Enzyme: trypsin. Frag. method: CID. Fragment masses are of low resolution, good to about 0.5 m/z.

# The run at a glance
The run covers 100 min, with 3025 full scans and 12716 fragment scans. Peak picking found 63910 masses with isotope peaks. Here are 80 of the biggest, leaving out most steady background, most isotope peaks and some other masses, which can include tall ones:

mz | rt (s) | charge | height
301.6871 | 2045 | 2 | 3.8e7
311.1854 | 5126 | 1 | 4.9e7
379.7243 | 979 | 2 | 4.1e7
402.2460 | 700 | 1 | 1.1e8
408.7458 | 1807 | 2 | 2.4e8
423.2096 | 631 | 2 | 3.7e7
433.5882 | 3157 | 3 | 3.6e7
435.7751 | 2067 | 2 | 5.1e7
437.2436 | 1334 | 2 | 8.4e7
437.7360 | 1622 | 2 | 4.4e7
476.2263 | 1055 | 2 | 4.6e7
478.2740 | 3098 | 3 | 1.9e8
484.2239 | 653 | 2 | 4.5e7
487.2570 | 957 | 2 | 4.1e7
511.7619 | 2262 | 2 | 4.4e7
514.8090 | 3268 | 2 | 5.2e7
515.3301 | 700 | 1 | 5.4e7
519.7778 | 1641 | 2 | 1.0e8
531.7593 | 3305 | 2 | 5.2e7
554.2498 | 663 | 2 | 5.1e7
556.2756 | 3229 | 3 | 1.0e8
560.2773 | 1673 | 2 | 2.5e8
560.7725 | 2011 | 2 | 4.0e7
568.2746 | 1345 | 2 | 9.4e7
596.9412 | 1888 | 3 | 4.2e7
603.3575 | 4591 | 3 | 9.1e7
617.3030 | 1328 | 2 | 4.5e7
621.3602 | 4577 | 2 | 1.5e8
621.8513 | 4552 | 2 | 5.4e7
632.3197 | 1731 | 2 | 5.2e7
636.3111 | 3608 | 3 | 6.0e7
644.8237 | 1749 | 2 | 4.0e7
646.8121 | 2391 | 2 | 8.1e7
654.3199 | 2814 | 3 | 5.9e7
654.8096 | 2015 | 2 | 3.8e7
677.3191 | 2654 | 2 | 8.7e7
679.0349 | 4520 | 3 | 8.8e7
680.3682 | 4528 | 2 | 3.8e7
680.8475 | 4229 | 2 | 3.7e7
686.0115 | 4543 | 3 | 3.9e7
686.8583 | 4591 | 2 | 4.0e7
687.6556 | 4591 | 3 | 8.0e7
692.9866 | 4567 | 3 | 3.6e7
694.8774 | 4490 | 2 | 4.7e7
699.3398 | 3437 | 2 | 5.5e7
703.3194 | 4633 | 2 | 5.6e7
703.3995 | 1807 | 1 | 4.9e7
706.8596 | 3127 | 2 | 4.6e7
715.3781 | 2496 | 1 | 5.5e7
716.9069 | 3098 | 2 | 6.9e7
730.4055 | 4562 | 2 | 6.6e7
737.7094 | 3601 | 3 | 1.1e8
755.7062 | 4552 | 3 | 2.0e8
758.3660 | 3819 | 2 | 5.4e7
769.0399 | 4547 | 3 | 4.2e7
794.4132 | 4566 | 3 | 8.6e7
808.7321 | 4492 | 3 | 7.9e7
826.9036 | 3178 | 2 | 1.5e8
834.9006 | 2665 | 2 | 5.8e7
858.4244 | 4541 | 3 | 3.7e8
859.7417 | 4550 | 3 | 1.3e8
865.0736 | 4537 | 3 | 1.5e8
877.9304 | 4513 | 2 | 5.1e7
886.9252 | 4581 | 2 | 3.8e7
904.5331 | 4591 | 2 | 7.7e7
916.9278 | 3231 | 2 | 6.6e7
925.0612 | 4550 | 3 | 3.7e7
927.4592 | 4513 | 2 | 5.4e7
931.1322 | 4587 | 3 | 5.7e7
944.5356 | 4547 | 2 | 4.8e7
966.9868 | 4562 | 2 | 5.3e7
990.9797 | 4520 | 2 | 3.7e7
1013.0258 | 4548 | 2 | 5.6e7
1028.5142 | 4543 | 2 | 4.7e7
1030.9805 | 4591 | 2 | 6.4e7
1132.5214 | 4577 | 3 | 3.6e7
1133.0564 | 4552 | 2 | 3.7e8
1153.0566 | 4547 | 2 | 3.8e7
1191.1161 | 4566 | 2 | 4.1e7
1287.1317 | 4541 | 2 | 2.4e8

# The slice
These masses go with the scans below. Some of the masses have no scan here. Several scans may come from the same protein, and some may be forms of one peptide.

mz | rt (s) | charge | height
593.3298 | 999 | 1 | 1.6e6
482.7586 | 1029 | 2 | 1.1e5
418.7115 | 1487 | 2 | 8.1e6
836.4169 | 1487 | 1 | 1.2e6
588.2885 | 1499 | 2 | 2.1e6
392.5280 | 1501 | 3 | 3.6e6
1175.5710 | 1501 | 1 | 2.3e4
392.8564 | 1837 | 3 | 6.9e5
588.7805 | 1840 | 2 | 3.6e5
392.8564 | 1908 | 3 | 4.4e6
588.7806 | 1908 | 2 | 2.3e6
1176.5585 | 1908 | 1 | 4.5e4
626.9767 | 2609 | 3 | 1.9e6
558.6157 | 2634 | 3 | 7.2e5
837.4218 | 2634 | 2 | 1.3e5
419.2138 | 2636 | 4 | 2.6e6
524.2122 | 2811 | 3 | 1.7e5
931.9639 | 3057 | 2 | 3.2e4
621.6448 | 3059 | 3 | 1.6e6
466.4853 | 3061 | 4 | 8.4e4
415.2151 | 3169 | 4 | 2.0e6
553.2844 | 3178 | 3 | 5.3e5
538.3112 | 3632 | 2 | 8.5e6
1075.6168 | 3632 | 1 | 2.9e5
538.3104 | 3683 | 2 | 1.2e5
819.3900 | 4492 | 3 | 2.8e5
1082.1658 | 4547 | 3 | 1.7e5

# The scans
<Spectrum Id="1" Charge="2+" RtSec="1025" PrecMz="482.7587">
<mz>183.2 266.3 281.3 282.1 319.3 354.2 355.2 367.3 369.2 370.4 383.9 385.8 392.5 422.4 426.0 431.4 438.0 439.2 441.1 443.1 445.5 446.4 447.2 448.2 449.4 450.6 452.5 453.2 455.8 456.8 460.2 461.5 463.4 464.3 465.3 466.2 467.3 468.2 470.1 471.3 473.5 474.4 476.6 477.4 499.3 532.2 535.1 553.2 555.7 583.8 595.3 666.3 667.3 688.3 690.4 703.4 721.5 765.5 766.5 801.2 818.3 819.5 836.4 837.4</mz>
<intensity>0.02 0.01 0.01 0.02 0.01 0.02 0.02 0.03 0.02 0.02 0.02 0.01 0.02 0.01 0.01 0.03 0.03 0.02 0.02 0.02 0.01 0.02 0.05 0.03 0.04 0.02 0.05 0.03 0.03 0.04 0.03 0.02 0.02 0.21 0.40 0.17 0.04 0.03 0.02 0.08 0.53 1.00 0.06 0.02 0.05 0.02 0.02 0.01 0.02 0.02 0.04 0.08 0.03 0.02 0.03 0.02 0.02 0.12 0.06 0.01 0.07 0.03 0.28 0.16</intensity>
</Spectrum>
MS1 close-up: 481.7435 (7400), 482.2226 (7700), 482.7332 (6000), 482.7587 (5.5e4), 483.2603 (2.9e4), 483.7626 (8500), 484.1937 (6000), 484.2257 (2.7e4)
Assigned peaks:
mz,ion
466.2,y4
595.3,y5
666.3,y6
765.5,y7
836.4,y8
499.3,b5
282.1,b3-NH3
471.3,a5
473.5,p-H2O++
467.3,y4 isotope
667.3,y6 isotope
766.5,y7 isotope
837.4,y8 isotope
Matches:
  KAVAEFGDK [very strong]

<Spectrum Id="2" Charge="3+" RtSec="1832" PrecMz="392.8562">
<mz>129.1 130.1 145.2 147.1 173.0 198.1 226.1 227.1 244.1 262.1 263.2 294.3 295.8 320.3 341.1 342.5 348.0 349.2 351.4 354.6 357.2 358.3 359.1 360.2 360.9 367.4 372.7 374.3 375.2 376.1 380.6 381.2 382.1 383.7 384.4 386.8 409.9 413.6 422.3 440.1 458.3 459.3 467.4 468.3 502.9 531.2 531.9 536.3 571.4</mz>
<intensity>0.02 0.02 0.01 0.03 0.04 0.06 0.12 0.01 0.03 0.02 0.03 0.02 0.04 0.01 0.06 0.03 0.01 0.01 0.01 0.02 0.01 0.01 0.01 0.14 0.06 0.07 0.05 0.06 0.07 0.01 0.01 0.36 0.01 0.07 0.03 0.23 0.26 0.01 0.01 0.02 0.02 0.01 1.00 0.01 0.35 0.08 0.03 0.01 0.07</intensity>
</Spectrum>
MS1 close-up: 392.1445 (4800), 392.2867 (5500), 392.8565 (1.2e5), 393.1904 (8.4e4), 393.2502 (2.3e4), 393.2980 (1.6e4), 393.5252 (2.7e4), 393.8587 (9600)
Assigned peaks:
mz,ion
147.1,y1
360.2,y5++
409.9,y6++
467.4,y7++
502.9,y8++
531.2,y9++
173.0,b2
244.1,b3
294.3,b6++
226.1,b3-H2O
341.1,b4-H2O
440.1,b5-H2O
386.8,p-H2O+++
Matches:
  N(deam)GADVEEWKK [very strong]

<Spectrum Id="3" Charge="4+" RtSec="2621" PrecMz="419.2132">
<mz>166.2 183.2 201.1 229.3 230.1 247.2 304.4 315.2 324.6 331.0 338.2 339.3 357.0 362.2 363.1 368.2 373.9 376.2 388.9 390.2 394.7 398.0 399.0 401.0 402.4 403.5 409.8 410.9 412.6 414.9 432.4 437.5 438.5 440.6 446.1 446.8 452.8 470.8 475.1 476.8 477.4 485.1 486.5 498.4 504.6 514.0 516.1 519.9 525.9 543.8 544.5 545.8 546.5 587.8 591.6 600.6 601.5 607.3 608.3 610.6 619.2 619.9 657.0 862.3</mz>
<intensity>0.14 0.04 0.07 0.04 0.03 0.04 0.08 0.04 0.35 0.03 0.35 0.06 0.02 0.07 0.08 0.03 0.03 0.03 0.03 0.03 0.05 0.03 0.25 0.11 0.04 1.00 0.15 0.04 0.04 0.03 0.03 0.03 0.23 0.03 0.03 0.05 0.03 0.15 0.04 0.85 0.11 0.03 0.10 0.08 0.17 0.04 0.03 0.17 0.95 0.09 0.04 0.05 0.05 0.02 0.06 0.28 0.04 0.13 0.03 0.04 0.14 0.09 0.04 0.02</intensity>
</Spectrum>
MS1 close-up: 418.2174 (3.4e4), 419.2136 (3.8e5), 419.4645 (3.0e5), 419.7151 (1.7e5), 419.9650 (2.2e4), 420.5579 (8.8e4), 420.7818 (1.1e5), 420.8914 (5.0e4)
Assigned peaks:
mz,ion
338.2,y2
607.3,y5
304.4,y5++
486.5,y8++
324.6,y8+++
543.8,y9++
600.6,y10++
401.0,y10+++
657.0,y11++
438.5,y11+++
476.8,y12+++
525.9,y13+++
247.2,b2
362.2,b3
475.1,b4
477.4,y8-H2O++
608.3,y5 isotope
Matches:
  VM(ox)DILDHVKPGDYR [very strong]

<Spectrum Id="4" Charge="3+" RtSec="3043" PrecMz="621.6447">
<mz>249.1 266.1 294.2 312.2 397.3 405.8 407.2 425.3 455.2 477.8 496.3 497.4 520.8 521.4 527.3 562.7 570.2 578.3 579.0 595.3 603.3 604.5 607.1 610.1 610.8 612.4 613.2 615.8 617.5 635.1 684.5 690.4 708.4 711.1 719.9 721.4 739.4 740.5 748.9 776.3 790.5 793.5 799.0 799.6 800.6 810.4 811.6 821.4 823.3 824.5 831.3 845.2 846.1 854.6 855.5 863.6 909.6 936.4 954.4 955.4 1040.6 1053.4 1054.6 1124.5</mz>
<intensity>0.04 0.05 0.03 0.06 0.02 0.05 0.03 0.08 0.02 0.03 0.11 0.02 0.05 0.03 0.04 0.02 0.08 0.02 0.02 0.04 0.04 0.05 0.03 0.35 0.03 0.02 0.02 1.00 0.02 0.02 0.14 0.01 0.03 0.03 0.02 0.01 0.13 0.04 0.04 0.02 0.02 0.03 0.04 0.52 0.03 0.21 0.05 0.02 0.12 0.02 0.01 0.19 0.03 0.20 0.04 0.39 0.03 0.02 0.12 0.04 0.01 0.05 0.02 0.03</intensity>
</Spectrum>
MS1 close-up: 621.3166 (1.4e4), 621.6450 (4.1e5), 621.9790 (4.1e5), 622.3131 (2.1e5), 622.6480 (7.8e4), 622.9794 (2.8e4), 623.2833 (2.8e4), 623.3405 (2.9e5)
Assigned peaks:
mz,ion
312.2,y2
425.3,y3
496.3,y4
739.4,y6
810.4,y7
405.8,y7++
909.6,y8
1040.6,y9
520.8,y9++
748.9,y13++
799.6,y14++
863.6,y15++
266.1,b2
595.3,b5
708.4,b6
823.3,b7
954.4,b8
477.8,b8++
1053.4,b9
1124.5,b10
719.9,b13++
845.2,b15++
294.2,y2-H2O
407.2,y3-H2O
854.6,y15-H2O++
936.4,b8-H2O
610.8,b11-H2O++
684.5,y12++ or b12++
615.8,p-H2O+++
497.4,y4 isotope
740.5,y6 isotope
811.6,y7 isotope
824.5,b7 isotope
955.4,b8 isotope
1054.6,b9 isotope
Matches:
  HQTEVIDMVANEAIHR [very strong]

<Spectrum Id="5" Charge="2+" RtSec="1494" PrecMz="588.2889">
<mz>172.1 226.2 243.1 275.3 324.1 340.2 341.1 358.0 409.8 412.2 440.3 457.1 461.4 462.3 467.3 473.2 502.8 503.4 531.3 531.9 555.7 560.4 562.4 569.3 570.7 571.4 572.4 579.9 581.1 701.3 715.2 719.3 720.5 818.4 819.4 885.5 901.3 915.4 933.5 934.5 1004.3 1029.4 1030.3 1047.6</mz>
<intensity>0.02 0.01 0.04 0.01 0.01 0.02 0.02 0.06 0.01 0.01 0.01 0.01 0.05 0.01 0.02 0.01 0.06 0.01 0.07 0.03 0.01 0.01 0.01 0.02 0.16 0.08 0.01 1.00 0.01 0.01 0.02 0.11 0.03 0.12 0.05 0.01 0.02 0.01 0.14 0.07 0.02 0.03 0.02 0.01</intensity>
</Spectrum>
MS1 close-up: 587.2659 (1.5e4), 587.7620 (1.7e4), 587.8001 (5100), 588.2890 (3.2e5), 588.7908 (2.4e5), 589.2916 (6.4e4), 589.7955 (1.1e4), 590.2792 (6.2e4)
Compared with scan 2, this peptide measures about 0.98 Da lighter. The peaks in common include scan 2's y7++, y8++ and y9++.
Assigned peaks:
mz,ion
461.4,y3
719.3,y5
818.4,y6
933.5,y7
467.3,y7++
502.8,y8++
531.3,y9++
243.1,b3
358.0,b4
901.3,b8
1029.4,b9
569.3,b6-NH3
462.3,y3 isotope
720.5,y5 isotope
819.4,y6 isotope
934.5,y7 isotope
1030.3,b9 isotope
Matches:
  NGADVEEWKK [very strong]

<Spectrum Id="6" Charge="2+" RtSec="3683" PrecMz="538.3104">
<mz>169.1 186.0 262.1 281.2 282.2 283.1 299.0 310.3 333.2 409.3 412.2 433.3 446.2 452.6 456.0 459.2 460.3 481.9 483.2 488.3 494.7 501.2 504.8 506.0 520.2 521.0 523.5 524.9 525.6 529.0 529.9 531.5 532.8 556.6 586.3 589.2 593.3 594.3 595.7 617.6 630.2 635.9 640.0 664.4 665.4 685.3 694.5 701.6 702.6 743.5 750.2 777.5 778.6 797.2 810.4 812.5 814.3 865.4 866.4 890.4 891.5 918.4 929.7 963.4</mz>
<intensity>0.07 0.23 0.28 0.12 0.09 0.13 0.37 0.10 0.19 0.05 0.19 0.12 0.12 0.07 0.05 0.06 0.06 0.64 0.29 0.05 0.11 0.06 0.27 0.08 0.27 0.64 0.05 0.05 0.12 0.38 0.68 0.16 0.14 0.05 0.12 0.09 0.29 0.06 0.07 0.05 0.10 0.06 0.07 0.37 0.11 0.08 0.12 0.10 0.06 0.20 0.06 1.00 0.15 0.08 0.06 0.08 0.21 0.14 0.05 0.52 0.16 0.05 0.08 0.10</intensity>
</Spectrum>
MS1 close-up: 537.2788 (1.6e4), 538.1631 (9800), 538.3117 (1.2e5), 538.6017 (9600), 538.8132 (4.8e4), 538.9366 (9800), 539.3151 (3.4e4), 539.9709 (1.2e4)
Assigned peaks:
mz,ion
262.1,y2
333.2,y3
446.2,y4
593.3,y5
664.4,y6
777.5,y7
890.4,y8
186.0,b2
299.0,b3
412.2,b4
483.2,b5
630.2,b6
743.5,b7
814.3,b8
929.7,b9
169.1,b2-NH3
281.2,b3-H2O
529.0,p-H2O++
594.3,y5 isotope
665.4,y6 isotope
778.6,y7 isotope
891.5,y8 isotope
Matches:
  GQIIAFLADK [very strong]

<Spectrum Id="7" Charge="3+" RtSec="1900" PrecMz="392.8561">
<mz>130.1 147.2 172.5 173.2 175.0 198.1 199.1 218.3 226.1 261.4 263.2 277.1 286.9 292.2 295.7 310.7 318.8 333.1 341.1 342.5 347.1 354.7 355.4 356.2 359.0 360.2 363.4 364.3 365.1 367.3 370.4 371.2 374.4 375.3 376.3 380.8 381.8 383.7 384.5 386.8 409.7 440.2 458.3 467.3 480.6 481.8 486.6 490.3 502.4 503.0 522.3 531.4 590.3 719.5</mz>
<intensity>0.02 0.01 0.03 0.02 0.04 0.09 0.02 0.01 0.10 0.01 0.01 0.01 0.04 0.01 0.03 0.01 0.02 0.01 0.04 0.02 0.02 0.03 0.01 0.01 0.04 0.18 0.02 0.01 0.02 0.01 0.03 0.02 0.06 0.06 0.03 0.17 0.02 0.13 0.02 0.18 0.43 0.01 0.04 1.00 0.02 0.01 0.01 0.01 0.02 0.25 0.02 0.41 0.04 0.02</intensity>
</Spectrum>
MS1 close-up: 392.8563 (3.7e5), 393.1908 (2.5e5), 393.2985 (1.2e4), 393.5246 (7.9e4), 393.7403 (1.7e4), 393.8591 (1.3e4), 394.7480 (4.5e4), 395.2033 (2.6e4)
The same precursor as scan 2. The peaks in common include that scan's b2, y5++, y6++, y7++, y8++ and y9++.
Assigned peaks:
mz,ion
590.3,y4
295.7,y4++
719.5,y5
360.2,y5++
409.7,y6++
467.3,y7++
503.0,y8++
531.4,y9++
354.7,y9+++
173.2,b2
458.3,b5
130.1,y1-NH3
226.1,b3-H2O
341.1,b4-H2O
386.8,p-H2O+++
Matches:
  N(deam)GADVEEWKK [very strong]

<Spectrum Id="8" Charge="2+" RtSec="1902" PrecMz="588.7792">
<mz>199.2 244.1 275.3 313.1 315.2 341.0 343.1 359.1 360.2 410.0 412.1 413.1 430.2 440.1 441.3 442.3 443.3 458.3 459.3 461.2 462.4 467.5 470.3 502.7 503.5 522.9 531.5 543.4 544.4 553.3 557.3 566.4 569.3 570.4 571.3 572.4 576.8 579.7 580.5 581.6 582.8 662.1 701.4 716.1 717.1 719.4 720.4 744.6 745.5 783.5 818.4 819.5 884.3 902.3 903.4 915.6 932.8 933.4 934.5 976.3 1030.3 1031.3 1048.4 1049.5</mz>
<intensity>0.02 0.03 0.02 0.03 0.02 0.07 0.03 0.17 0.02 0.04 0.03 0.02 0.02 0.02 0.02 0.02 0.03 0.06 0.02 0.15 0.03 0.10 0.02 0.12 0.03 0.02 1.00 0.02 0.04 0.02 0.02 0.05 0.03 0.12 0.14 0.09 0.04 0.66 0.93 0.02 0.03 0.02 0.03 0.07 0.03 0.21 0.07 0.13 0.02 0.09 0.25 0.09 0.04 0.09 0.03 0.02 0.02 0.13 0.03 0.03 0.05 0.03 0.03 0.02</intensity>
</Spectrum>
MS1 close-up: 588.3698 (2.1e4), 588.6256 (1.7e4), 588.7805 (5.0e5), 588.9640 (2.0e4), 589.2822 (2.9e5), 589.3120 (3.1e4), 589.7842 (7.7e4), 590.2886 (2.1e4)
Same neutral mass as scan 7, at another charge and at about the same time. The peaks in common include that scan's b5, y5, y7++, y8++ and y9++.
Assigned peaks:
mz,ion
461.2,y3
719.4,y5
818.4,y6
933.4,y7
467.5,y7++
502.7,y8++
531.5,y9++
244.1,b3
359.1,b4
458.3,b5
716.1,b7
902.3,b8
443.3,y3-H2O
701.4,y5-H2O
341.0,b4-H2O
569.3,b6-H2O
884.3,b8-H2O
430.2,a5
579.7,p-H2O++
360.2,b4 isotope
459.3,b5 isotope
717.1,b7 isotope
720.4,y5 isotope
819.5,y6 isotope
903.4,b8 isotope
934.5,y7 isotope
Matches:
  N(deam)GADVEEWKK [very strong]

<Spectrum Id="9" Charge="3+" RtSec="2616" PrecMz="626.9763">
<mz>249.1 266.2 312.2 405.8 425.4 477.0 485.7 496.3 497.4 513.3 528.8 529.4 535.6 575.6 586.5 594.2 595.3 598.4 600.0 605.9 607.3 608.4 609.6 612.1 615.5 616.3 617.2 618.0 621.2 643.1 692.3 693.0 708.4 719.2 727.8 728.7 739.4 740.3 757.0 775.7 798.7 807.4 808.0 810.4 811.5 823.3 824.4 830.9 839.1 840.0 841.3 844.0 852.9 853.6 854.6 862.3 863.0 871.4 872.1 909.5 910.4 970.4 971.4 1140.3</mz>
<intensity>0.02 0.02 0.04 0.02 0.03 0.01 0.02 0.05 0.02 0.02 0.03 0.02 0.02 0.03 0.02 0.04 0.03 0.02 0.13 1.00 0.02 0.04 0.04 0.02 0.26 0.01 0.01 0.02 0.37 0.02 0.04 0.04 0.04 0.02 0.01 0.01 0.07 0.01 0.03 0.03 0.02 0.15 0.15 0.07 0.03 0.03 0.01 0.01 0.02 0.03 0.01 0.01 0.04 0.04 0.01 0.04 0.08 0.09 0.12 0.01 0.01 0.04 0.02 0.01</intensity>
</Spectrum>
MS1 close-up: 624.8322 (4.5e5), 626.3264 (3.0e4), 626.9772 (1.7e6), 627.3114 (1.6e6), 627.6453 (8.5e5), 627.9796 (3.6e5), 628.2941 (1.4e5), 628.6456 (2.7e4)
Compared with scan 4, the neutral mass is about 15.99 Da heavier. Shared peaks include scan 4's b6, b7, y2, y3, y6, y7, y7++ and y8. Moved by the same mass, divided by the ion's charge: scan 4's b8 to 970.4, b8++ to 485.7, b15++ to 852.9, y9++ to 528.8, y13++ to 757.0.
Assigned peaks:
mz,ion
312.2,y2
425.4,y3
739.4,y6
810.4,y7
405.8,y7++
909.5,y8
528.8,y9++
586.5,y10++
757.0,y13++
807.4,y14++
871.4,y15++
266.2,b2
708.4,b6
823.3,b7
970.4,b8
485.7,b8++
852.9,b15++
607.3,y5-H2O
608.4,y5-NH3
621.2,p-H2O+++
740.3,y6 isotope
811.5,y7 isotope
824.4,b7 isotope
971.4,b8 isotope
Matches:
  HQTEVIDM(ox)VANEAIHR [very strong]

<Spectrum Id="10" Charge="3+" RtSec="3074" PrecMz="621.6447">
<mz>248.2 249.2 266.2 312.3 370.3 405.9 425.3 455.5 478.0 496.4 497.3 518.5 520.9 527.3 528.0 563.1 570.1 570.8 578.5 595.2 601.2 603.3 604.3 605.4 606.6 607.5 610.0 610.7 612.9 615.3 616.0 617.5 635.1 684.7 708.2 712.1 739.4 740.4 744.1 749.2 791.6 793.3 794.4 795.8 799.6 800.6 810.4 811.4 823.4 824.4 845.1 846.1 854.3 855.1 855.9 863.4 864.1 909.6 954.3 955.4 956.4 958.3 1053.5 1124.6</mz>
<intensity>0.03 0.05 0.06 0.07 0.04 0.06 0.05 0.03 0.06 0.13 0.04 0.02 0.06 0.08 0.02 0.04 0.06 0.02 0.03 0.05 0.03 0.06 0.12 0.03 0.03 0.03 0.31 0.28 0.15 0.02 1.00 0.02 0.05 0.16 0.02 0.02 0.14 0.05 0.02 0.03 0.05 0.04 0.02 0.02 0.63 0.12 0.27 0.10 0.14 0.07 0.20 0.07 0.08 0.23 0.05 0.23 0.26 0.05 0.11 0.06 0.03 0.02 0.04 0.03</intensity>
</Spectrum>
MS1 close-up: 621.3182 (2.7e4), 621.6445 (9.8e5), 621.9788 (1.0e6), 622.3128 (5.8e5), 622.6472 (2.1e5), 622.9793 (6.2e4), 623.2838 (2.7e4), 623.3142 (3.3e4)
The same precursor as scan 4. The peaks in common include that scan's y3, y4, y6, y7, y8, y9++, y14++ and y15++.
Assigned peaks:
mz,ion
312.3,y2
425.3,y3
496.4,y4
739.4,y6
810.4,y7
909.6,y8
455.5,y8++
520.9,y9++
799.6,y14++
863.4,y15++
266.2,b2
595.2,b5
823.4,b7
954.3,b8
1053.5,b9
1124.6,b10
845.1,b15++
854.3,y15-H2O++
610.7,b11-H2O++
684.7,y12++ or b12++
616.0,p-H2O+++
497.3,y4 isotope
740.4,y6 isotope
811.4,y7 isotope
824.4,b7 isotope
955.4,b8 isotope
Matches:
  HQTEVIDMVANEAIHR [very strong]

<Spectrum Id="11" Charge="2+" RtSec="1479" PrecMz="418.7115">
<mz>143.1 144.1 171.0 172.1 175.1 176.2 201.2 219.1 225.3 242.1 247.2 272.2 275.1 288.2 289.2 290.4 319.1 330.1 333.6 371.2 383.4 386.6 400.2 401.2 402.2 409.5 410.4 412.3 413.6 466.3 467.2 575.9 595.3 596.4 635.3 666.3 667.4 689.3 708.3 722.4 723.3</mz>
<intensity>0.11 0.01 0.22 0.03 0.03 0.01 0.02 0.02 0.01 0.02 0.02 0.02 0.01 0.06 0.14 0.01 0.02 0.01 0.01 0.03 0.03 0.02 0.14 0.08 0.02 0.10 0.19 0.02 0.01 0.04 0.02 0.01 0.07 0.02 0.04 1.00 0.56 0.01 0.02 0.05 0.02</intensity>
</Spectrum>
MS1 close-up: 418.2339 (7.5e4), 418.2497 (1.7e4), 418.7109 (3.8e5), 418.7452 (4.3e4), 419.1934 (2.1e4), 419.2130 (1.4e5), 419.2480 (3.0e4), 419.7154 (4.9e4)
Relative to scan 1, this peptide measures about 128.09 Da lighter. Shared peaks include that scan's y4, y5 and y6. Shifted by that mass: scan 1's b5 to 371.2 (b4 here).
Assigned peaks:
mz,ion
319.1,y3
466.3,y4
595.3,y5
666.3,y6
383.4,y7++
171.0,b2
371.2,b4
289.2,y5-H2O++
143.1,a2
409.5,p-H2O++
596.4,y5 isotope
667.4,y6 isotope
Matches:
  AVAEFGDK [strong]

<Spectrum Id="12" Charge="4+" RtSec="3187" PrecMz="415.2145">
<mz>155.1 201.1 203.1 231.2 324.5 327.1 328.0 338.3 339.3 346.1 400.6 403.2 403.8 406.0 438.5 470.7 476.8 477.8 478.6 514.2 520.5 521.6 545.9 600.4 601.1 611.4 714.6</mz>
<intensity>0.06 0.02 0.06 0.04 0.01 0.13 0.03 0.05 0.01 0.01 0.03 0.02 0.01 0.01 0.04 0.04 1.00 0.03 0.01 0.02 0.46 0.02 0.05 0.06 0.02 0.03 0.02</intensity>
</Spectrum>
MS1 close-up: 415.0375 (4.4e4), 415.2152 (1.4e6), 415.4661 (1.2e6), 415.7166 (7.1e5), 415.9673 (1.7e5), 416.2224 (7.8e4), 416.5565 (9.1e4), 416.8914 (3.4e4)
Compared with scan 3, the neutral mass is about 15.99 Da lighter. The peaks in common include scan 3's y2, y10++, y11+++ and y12+++. Shifted by that mass, divided by the ion's charge: that scan's b2 to 231.2, y13+++ to 520.5.
Assigned peaks:
mz,ion
338.3,y2
600.4,y10++
438.5,y11+++
476.8,y12+++
520.5,y13+++
231.2,b2
203.1,a2
Matches:
  VMDILDHVKPGDYR [strong]

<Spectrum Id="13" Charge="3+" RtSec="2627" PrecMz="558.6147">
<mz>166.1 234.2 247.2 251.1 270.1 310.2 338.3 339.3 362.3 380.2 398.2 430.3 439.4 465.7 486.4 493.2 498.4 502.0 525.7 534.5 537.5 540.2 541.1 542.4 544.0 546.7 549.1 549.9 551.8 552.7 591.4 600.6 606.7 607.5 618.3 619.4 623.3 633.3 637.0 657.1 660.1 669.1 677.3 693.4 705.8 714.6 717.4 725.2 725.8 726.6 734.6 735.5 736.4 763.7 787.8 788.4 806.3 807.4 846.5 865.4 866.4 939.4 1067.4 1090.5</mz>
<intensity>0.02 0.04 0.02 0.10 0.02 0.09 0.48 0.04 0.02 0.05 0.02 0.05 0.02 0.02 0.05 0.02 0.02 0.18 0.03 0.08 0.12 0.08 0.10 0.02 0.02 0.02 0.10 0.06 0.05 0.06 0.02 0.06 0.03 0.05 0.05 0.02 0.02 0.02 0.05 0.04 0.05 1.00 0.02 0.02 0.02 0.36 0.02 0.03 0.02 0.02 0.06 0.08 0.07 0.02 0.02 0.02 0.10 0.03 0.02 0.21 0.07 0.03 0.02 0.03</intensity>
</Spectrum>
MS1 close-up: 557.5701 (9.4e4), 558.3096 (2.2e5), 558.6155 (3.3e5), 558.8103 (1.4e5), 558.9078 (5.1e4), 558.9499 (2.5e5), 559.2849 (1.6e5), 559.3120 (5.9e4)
The same neutral mass as scan 3, at another charge and at about the same time. The peaks in common include that scan's b3, y2, y5, y8++, y9++, y10++ and y11++.
Assigned peaks:
mz,ion
338.3,y2
607.5,y5
735.5,y6
486.4,y8++
544.0,y9++
600.6,y10++
657.1,y11++
714.6,y12++
787.8,y13++
362.3,b3
939.4,b8
534.5,b9++
669.1,b12++
Matches:
  VM(ox)DILDHVKPGDYR [very strong]

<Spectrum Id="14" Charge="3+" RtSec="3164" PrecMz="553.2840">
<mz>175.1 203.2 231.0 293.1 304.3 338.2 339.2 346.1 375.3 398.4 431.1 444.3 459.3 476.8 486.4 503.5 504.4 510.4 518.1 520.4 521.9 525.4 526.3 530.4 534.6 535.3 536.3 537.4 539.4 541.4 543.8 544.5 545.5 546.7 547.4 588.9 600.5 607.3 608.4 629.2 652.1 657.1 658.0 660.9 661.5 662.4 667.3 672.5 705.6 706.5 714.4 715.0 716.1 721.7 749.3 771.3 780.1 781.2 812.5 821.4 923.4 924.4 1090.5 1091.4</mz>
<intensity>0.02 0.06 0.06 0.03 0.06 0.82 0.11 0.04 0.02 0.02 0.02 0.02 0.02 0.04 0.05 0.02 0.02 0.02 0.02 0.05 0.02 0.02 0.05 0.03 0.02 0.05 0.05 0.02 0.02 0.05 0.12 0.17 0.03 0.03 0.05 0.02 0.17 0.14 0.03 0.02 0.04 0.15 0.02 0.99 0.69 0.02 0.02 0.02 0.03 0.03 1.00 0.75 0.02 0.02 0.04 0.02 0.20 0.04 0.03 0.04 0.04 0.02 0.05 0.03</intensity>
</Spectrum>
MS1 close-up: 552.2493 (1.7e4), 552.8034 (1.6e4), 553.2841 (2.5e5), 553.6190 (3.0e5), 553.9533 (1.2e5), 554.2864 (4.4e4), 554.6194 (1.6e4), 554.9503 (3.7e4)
The same neutral mass as scan 12, at another charge and at about the same time. Shared peaks include that scan's b2, y2 and y10++.
Assigned peaks:
mz,ion
338.2,y2
607.3,y5
304.3,y5++
486.4,y8++
543.8,y9++
600.5,y10++
657.1,y11++
714.4,y12++
780.1,y13++
231.0,b2
346.1,b3
459.3,b4
923.4,b8
526.3,b9++
660.9,b12++
203.2,a2
608.4,y5 isotope
924.4,b8 isotope
Matches:
  VMDILDHVKPGDYR [very strong]

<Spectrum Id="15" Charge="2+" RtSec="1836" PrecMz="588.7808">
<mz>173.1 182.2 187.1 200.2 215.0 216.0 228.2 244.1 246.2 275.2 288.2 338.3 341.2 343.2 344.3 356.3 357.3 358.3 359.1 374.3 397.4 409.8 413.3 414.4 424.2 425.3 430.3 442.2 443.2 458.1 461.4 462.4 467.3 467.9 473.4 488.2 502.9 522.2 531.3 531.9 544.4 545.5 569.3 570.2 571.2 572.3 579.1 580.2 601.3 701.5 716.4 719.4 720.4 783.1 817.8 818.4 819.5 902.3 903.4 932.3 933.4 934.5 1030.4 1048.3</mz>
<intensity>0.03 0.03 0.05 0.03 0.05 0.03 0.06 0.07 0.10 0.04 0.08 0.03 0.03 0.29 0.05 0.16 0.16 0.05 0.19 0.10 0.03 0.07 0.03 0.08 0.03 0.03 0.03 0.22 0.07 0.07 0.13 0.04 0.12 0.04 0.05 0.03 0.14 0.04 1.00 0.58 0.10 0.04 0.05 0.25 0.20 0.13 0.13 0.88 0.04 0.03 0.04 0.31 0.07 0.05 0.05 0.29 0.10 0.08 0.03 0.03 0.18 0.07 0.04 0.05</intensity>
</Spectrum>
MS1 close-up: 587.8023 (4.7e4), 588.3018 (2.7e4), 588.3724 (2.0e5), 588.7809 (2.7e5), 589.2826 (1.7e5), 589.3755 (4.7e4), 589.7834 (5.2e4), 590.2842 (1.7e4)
Same neutral mass as scan 2, at another charge and at about the same time. Shared peaks include that scan's b2, b3, y6++, y7++, y8++ and y9++.
Assigned peaks:
mz,ion
275.2,y2
461.4,y3
719.4,y5
818.4,y6
409.8,y6++
933.4,y7
467.3,y7++
502.9,y8++
531.3,y9++
173.1,b2
244.1,b3
359.1,b4
716.4,b7
902.3,b8
1030.4,b9
341.2,b4-H2O
569.3,b6-H2O
570.2,b6-NH3
580.2,p-H2O++
462.4,y3 isotope
720.4,y5 isotope
819.5,y6 isotope
903.4,b8 isotope
934.5,y7 isotope
Matches:
  N(deam)GADVEEWKK [very strong]

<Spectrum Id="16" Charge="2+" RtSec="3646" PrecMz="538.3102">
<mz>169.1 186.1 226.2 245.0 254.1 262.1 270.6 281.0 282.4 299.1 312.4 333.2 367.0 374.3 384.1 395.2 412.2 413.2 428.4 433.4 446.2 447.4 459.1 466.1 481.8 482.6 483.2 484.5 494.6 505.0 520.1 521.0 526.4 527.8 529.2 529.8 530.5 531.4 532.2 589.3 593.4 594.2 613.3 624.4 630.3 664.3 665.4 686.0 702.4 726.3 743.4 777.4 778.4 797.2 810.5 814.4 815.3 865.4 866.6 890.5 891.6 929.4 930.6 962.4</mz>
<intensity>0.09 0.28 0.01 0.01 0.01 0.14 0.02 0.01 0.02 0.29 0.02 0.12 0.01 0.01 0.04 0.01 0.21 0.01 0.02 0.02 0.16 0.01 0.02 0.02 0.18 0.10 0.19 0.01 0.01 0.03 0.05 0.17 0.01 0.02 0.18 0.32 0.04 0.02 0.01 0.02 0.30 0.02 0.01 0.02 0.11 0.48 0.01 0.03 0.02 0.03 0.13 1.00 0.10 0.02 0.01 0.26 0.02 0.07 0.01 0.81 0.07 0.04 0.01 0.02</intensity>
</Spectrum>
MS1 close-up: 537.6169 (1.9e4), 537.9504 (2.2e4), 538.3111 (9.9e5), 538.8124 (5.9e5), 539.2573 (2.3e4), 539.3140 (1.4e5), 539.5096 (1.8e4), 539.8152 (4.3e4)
Same precursor as scan 6. Recurring here: that scan's b9, y2, y3, y4, y5, y6, y7 and y8.
Assigned peaks:
mz,ion
262.1,y2
333.2,y3
446.2,y4
593.4,y5
664.3,y6
777.4,y7
890.5,y8
186.1,b2
299.1,b3
412.2,b4
483.2,b5
630.3,b6
743.4,b7
814.4,b8
929.4,b9
169.1,b2-NH3
466.1,b5-NH3
726.3,b7-NH3
384.1,a4
529.2,p-H2O++
413.2,b4 isotope
594.2,y5 isotope
665.4,y6 isotope
778.4,y7 isotope
815.3,b8 isotope
891.6,y8 isotope
930.6,b9 isotope
Matches:
  GQIIAFLADK [very strong]

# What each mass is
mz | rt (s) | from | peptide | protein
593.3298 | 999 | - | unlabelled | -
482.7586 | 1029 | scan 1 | KAVAEFGDK | Leucyl aminopeptidase (Aminopeptidase T) (A0A1M5QEV9)
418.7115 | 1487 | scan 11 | AVAEFGDK | Leucyl aminopeptidase (Aminopeptidase T) (A0A1M5QEV9)
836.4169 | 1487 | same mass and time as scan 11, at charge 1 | AVAEFGDK | Leucyl aminopeptidase (Aminopeptidase T) (A0A1M5QEV9)
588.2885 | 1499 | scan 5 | NGADVEEWKK | Leucyl aminopeptidase (Aminopeptidase T) (A0A1M5QEV9)
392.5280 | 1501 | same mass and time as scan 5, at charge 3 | NGADVEEWKK | Leucyl aminopeptidase (Aminopeptidase T) (A0A1M5QEV9)
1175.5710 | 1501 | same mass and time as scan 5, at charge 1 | NGADVEEWKK | Leucyl aminopeptidase (Aminopeptidase T) (A0A1M5QEV9)
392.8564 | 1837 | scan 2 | N(deam)GADVEEWKK | Leucyl aminopeptidase (Aminopeptidase T) (A0A1M5QEV9)
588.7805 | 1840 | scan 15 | N(deam)GADVEEWKK | Leucyl aminopeptidase (Aminopeptidase T) (A0A1M5QEV9)
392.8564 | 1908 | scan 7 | N(deam)GADVEEWKK | Leucyl aminopeptidase (Aminopeptidase T) (A0A1M5QEV9)
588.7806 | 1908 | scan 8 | N(deam)GADVEEWKK | Leucyl aminopeptidase (Aminopeptidase T) (A0A1M5QEV9)
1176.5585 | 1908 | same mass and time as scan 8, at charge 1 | N(deam)GADVEEWKK | Leucyl aminopeptidase (Aminopeptidase T) (A0A1M5QEV9)
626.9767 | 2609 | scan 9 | HQTEVIDM(ox)VANEAIHR | Leucyl aminopeptidase (Aminopeptidase T) (A0A1M5QEV9)
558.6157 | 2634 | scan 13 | VM(ox)DILDHVKPGDYR | Leucyl aminopeptidase (Aminopeptidase T) (A0A1M5QEV9)
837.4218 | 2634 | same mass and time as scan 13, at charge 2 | VM(ox)DILDHVKPGDYR | Leucyl aminopeptidase (Aminopeptidase T) (A0A1M5QEV9)
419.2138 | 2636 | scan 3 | VM(ox)DILDHVKPGDYR | Leucyl aminopeptidase (Aminopeptidase T) (A0A1M5QEV9)
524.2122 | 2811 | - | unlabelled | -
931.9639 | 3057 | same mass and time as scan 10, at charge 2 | HQTEVIDMVANEAIHR | Leucyl aminopeptidase (Aminopeptidase T) (A0A1M5QEV9)
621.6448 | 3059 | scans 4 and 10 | HQTEVIDMVANEAIHR | Leucyl aminopeptidase (Aminopeptidase T) (A0A1M5QEV9)
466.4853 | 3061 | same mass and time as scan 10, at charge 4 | HQTEVIDMVANEAIHR | Leucyl aminopeptidase (Aminopeptidase T) (A0A1M5QEV9)
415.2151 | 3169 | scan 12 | VMDILDHVKPGDYR | Leucyl aminopeptidase (Aminopeptidase T) (A0A1M5QEV9)
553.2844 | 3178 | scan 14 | VMDILDHVKPGDYR | Leucyl aminopeptidase (Aminopeptidase T) (A0A1M5QEV9)
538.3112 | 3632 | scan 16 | GQIIAFLADK | Leucyl aminopeptidase (Aminopeptidase T) (A0A1M5QEV9)
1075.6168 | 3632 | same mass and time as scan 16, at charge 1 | GQIIAFLADK | Leucyl aminopeptidase (Aminopeptidase T) (A0A1M5QEV9)
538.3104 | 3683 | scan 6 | GQIIAFLADK | Leucyl aminopeptidase (Aminopeptidase T) (A0A1M5QEV9)
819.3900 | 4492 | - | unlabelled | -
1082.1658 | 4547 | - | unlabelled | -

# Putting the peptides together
- Scans 1, 2, 3, 4, 5, 6, 7, 8, 9, 10, 11, 12, 13, 14, 15 and 16: 6 peptides of Leucyl aminopeptidase (Aminopeptidase T) (SAMN02745229_00281, A0A1M5QEV9, Butyrivibrio fibrisolvens). These scans cover residues 89-107, 139-148, 153-168 and 177-190 of its 666 residues.